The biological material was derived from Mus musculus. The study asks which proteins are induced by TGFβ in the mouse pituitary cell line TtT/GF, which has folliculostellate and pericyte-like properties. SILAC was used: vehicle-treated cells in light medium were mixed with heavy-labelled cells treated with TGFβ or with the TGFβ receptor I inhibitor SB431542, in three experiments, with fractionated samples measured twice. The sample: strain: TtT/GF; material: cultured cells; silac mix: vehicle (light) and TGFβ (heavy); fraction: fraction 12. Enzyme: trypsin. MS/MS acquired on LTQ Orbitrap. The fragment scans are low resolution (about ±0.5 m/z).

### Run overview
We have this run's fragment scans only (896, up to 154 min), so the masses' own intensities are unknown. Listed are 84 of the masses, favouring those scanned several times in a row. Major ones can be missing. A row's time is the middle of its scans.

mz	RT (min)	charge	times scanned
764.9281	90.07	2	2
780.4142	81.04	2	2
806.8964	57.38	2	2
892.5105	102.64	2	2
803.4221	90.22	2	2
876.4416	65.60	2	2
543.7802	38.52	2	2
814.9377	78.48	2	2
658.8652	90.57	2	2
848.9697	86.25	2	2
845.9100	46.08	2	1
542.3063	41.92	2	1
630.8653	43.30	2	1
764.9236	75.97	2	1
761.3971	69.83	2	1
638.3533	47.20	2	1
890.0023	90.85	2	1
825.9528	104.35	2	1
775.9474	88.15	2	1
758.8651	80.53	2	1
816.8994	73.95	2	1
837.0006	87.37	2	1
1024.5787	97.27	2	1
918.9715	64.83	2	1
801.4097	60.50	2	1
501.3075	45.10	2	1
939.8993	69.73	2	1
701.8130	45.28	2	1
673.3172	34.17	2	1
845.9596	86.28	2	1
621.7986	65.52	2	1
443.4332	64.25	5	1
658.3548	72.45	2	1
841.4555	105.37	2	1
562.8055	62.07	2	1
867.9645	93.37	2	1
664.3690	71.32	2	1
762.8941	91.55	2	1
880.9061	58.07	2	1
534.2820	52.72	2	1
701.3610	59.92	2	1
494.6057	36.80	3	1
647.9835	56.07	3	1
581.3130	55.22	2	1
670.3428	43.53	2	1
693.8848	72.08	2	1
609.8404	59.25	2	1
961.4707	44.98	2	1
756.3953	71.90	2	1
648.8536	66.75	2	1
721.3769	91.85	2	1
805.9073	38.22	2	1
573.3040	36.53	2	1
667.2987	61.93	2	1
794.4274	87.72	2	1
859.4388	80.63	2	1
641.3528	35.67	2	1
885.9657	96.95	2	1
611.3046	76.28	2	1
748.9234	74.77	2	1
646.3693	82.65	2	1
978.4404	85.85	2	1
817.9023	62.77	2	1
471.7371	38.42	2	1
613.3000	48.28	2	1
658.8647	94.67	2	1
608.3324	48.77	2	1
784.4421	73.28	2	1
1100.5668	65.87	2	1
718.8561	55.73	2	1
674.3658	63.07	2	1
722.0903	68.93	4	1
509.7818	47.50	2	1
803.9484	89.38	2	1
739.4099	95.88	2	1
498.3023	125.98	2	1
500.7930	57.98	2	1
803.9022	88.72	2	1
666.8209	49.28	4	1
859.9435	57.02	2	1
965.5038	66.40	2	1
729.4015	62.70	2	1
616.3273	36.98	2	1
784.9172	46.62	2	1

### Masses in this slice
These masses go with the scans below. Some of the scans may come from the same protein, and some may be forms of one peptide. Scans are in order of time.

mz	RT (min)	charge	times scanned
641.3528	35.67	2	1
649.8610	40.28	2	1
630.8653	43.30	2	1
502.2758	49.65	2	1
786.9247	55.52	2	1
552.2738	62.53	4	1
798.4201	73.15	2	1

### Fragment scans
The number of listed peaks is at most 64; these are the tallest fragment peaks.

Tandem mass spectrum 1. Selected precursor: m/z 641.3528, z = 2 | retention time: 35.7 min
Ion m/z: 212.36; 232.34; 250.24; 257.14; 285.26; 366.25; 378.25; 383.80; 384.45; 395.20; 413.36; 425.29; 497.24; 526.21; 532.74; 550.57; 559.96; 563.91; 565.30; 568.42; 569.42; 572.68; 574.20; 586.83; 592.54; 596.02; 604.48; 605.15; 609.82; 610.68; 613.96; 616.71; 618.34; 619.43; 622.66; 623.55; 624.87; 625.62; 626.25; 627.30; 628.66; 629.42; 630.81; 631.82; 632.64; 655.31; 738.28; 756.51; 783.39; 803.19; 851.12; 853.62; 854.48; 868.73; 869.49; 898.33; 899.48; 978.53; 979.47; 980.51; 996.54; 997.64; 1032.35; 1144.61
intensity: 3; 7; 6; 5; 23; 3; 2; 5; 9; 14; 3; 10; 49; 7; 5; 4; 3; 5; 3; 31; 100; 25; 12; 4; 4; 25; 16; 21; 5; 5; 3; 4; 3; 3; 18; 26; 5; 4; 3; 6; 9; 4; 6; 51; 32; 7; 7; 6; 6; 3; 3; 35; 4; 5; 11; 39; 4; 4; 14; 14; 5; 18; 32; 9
Candidates:
* HFQLEQDK(+6)PK(+6) - 99%
Ion assignments: {"y(2)": 250.24, "a(2)": 257.14, "b(2)": 285.26, "y(3)-H2O": 366.25, "y(3)": 384.45, "b(3)-H2O": 395.20, "b(3)": 413.36, "b(4)": 526.21, "y(9)++": 572.68, "b(5)": 655.31, "y(6)-H2O": 738.28, "y(6)": 756.51, "b(6)": 783.39, "y(7)": 869.49, "b(7)": 898.33, "b(7) iso1": 899.48, "y(8)-H2O": 979.47, "y(8)-NH3": 980.51, "y(8)": 997.64, "b(8)": 1032.35, "y(9)": 1144.61}

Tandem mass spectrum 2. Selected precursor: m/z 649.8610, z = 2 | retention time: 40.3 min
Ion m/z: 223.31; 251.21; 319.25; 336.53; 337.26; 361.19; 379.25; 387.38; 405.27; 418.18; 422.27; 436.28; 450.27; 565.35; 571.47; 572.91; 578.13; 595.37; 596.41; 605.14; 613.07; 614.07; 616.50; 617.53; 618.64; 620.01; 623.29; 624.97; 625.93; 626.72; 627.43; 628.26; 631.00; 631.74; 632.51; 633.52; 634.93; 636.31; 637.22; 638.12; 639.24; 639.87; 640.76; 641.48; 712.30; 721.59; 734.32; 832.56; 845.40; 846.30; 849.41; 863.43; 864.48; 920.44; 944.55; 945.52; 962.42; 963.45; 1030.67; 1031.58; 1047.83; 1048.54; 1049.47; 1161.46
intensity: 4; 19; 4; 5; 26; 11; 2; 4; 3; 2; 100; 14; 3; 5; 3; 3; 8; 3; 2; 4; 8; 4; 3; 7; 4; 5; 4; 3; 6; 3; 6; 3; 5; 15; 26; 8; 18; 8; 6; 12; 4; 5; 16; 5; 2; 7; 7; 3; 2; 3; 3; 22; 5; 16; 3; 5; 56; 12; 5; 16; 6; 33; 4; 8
Candidates:
* HLQAQGVEVPSK(+6) - 99%
Ion assignments: {"b(2)": 251.21, "y(3)-H2O": 319.25, "y(3)": 337.26, "b(3)-H2O or y(7)++": 361.19, "b(3)": 379.25, "y(4)-H2O": 418.18, "a(4)": 422.27, "y(4)": 436.28, "b(4)": 450.27, "y(5)": 565.35, "b(5)": 578.13, "precursor-H2O++": 640.76, "b(7)": 734.32, "b(8)-H2O": 845.40, "b(8)-NH3": 846.30, "y(8)": 849.41, "b(8)": 863.43, "b(8) iso1": 864.48, "y(9)": 920.44, "b(9)-H2O": 944.55, "b(9)-NH3": 945.52, "b(9)": 962.42, "b(9) iso1": 963.45, "y(10)-NH3 or a(10)": 1031.58, "y(10)": 1048.54, "y(10) iso1": 1049.47, "y(11)": 1161.46}

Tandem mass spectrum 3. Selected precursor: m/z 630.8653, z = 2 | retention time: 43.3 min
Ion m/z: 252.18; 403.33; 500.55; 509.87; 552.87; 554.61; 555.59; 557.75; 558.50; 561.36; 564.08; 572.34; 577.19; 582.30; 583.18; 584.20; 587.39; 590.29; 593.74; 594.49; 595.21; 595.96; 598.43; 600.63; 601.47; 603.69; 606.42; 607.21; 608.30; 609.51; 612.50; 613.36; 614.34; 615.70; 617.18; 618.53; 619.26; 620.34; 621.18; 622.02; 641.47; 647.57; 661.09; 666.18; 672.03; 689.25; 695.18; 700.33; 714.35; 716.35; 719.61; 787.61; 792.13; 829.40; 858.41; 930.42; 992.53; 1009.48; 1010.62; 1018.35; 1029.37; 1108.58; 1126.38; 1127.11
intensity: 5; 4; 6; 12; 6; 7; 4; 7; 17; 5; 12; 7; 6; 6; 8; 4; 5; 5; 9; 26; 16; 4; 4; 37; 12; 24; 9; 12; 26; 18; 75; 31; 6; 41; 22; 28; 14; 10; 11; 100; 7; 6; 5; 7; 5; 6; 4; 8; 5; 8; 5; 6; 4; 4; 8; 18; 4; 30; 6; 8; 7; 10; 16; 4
Candidates:
* K(+6)PVTEGYVEVK(+6) - 99%
Ion assignments: {"y(2)": 252.18, "b(5)": 561.36, "y(10)++": 564.08, "a(6)": 590.29, "precursor-H2O++": 622.02, "y(6)": 700.33, "y(7)": 829.40, "y(8)": 930.42, "b(9)-NH3": 992.53, "b(9)": 1009.48, "b(9) iso1": 1010.62, "b(10)": 1108.58}

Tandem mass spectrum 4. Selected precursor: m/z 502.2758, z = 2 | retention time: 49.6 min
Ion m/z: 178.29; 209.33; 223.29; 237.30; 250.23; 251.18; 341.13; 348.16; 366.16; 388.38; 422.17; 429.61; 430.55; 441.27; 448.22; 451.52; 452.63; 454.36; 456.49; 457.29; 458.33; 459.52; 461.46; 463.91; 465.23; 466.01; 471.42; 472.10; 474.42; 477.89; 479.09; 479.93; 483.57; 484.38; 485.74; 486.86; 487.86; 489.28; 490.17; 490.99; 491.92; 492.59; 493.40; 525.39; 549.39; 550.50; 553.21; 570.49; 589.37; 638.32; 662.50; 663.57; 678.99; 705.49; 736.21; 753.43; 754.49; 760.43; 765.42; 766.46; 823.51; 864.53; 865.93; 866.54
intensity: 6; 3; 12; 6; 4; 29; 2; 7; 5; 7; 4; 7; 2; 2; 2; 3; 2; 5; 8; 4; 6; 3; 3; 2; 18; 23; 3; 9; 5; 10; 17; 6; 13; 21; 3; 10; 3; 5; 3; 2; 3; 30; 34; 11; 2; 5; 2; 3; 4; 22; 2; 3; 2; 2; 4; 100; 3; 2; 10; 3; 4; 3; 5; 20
Candidates:
* HLDLALC(cam)R(+6) - 99%
Ion assignments: {"a(2)": 223.29, "b(2)": 251.18, "y(2)": 341.13, "b(3)-H2O": 348.16, "b(3)": 366.16, "y(3)": 454.36, "b(4)": 479.09, "b(4) iso1": 479.93, "precursor-H2O++": 493.40, "y(4)": 525.39, "y(5)": 638.32, "y(6)": 753.43, "y(6) iso1": 754.49, "b(7)": 823.51, "y(7)": 866.54}

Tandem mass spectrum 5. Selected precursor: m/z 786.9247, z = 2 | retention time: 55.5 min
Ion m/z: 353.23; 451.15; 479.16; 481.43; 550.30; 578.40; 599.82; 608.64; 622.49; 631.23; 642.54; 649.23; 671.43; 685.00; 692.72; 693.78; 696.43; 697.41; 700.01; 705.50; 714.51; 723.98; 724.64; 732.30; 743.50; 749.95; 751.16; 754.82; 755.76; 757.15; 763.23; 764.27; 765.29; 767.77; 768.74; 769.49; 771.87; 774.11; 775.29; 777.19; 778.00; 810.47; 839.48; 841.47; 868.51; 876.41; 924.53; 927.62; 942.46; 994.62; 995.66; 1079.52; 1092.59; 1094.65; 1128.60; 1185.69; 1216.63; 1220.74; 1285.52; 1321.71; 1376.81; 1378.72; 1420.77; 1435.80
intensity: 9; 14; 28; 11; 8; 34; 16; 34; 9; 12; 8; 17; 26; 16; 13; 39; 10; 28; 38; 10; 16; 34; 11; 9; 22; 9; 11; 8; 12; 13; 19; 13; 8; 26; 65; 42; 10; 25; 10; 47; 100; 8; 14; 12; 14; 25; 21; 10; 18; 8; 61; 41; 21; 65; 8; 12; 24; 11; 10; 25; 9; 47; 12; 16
Candidates:
* HGGGGIVANLSEQSLK(+6) - 99%
Ion assignments: {"y(3)": 353.23, "a(6)": 451.15, "b(6)": 479.16, "y(4)": 481.43, "a(7)": 550.30, "b(7)": 578.40, "b(8)-H2O": 631.23, "b(8)": 649.23, "y(6)": 697.41, "b(9)": 763.23, "precursor-H2O++": 778.00, "y(7)": 810.47, "b(10)": 876.41, "y(8)": 924.53, "y(9)": 995.66, "b(12)": 1092.59, "y(10)": 1094.65, "b(13)": 1220.74, "y(13)": 1321.71, "y(14)": 1378.72, "b(15)": 1420.77, "y(15)": 1435.80}

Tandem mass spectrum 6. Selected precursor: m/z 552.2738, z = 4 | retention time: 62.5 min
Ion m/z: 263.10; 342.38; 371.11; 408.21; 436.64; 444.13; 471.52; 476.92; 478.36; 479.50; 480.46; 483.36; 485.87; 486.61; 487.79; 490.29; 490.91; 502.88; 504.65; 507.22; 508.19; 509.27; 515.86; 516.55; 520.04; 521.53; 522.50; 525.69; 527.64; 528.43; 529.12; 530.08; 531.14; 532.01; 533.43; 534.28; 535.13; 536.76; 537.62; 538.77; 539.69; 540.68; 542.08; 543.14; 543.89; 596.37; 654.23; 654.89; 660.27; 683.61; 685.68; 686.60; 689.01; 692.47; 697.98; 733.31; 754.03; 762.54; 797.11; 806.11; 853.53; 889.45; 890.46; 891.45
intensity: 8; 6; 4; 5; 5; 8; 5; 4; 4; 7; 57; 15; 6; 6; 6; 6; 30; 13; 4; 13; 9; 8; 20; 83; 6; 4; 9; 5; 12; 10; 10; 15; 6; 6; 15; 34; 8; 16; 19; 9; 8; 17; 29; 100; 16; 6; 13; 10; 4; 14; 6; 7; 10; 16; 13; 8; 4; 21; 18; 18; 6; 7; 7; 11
Candidates:
* MPHVQYIHTEASESLC(cam)GLK(+6) - 98%
Ion assignments: {"y(4)": 483.36, "y(9)++": 485.87, "y(5)": 596.37, "b(11)++ or y(17)-H2O+++": 654.23, "y(6)": 683.61, "b(12)-H2O++": 689.01, "y(18)+++": 692.47, "b(12)++": 697.98, "b(13)++": 762.54, "b(14)-H2O++": 797.11, "b(14)++": 806.11}

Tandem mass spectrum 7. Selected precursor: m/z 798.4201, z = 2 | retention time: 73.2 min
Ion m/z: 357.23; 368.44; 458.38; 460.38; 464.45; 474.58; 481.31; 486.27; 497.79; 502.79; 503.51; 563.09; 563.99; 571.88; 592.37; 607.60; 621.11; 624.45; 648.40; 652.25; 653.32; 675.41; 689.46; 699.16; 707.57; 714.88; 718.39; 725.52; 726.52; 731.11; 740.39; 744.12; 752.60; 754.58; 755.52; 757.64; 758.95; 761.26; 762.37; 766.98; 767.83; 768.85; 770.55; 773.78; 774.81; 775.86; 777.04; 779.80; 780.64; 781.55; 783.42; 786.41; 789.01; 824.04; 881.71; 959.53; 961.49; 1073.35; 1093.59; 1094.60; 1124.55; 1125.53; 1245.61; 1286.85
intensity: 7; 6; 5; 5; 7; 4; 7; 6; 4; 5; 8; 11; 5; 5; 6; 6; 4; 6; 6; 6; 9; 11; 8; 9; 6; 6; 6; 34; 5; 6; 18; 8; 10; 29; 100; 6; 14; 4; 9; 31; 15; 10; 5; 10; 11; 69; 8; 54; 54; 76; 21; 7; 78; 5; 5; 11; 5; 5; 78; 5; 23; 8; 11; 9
Candidates:
* RKRPDEVPDAGPMK - 90%
Ion assignments: {"y(3)-H2O": 357.23, "y(5)-NH3": 486.27, "b(5)": 653.32, "b(13)++": 725.52, "a(6)": 754.58, "precursor-H2O++": 789.01, "b(8)-NH3": 961.49, "b(9)": 1093.59, "b(9) iso1": 1094.60}

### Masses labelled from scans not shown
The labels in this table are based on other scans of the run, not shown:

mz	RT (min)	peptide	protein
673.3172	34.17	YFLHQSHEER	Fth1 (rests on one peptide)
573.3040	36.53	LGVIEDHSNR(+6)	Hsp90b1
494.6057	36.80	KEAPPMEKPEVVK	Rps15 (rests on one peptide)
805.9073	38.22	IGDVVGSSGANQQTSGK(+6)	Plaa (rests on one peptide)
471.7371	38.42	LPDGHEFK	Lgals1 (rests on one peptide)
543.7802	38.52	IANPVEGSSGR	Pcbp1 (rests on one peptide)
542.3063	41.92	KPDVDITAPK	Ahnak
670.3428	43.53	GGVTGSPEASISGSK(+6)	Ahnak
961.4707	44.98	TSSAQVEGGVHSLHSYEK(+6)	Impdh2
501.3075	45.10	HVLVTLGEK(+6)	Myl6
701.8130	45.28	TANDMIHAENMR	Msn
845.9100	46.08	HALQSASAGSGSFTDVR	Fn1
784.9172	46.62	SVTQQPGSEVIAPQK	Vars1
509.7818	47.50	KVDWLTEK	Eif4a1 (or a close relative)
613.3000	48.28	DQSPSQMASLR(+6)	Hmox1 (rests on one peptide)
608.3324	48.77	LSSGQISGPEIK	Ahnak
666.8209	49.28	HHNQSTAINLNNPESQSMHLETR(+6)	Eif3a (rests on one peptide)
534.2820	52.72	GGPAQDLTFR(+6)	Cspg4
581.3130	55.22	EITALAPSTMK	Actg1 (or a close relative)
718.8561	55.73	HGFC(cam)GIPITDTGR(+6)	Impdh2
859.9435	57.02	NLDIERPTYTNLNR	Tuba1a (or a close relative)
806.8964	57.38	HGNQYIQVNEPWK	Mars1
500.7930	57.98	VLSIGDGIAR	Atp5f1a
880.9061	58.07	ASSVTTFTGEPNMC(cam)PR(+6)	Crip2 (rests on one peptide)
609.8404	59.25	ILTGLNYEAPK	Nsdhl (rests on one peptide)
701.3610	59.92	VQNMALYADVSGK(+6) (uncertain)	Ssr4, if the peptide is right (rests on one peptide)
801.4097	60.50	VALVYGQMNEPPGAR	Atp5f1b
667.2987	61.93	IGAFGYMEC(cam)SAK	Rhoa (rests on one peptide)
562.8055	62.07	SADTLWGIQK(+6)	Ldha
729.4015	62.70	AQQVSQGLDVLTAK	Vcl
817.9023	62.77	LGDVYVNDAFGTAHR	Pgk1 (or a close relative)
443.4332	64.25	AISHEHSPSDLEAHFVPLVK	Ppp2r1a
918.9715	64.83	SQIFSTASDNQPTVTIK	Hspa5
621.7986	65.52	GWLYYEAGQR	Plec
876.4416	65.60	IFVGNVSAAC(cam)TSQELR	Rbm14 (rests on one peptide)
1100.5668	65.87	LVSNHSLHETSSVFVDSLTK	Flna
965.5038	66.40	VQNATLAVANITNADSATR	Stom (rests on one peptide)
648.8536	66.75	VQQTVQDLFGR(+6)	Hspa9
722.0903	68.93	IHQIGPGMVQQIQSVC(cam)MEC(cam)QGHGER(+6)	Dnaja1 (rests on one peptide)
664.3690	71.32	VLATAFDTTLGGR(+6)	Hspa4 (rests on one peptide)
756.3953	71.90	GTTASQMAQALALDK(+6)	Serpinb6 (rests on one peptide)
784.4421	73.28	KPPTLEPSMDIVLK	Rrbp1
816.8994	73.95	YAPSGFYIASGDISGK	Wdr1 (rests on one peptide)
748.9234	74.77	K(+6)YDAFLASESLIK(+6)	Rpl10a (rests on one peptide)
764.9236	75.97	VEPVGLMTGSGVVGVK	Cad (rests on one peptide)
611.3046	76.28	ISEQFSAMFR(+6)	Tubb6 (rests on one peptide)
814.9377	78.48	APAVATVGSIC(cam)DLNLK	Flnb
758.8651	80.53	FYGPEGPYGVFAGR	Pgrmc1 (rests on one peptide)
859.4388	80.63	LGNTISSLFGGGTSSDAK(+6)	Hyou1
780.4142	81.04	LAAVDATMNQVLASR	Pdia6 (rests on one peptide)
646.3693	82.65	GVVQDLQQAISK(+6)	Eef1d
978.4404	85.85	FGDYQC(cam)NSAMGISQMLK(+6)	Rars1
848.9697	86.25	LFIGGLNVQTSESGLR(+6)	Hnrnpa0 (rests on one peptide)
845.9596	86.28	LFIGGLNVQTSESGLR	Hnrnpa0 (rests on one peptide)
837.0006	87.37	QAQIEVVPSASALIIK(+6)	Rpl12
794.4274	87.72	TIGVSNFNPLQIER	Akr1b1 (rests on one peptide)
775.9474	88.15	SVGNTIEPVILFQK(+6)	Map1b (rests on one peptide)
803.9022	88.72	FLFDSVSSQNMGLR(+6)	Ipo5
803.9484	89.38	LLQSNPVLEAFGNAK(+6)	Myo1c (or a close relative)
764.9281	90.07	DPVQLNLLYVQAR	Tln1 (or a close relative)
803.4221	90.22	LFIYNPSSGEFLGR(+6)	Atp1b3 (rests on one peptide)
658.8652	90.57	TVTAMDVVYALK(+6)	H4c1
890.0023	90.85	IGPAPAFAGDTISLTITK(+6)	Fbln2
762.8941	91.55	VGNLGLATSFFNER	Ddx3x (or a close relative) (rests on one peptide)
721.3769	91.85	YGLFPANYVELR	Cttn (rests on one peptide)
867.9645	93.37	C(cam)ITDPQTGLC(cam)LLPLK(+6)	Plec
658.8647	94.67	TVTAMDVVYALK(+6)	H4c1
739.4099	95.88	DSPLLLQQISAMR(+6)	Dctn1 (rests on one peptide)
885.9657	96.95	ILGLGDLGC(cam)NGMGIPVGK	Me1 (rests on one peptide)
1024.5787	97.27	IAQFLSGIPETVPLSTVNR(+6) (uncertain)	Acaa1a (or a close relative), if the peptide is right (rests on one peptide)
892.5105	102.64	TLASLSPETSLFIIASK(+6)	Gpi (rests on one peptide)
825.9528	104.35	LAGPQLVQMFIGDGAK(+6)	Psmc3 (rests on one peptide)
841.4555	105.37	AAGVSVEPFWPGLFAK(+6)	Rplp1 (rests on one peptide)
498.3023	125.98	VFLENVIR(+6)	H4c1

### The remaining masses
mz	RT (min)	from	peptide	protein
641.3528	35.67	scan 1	HFQLEQDK(+6)PK(+6)	Fasn
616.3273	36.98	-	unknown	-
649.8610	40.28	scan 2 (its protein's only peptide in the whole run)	HLQAQGVEVPSK(+6)	Eif5b (rests on one peptide)
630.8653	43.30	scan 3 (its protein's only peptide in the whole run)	K(+6)PVTEGYVEVK(+6)	Loxl2 (rests on one peptide)
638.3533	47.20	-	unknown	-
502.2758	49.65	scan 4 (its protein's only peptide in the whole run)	HLDLALC(cam)R(+6)	Tmpo (rests on one peptide)
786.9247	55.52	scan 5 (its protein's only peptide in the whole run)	HGGGGIVANLSEQSLK(+6)	Ppp1r7 (rests on one peptide)
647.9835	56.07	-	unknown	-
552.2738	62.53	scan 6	MPHVQYIHTEASESLC(cam)GLK(+6)	Timp3
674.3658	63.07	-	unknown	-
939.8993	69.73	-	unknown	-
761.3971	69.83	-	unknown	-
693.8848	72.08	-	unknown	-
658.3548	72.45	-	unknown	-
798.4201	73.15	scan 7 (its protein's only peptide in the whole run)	RKRPDEVPDAGPMK	Nptn (rests on one peptide)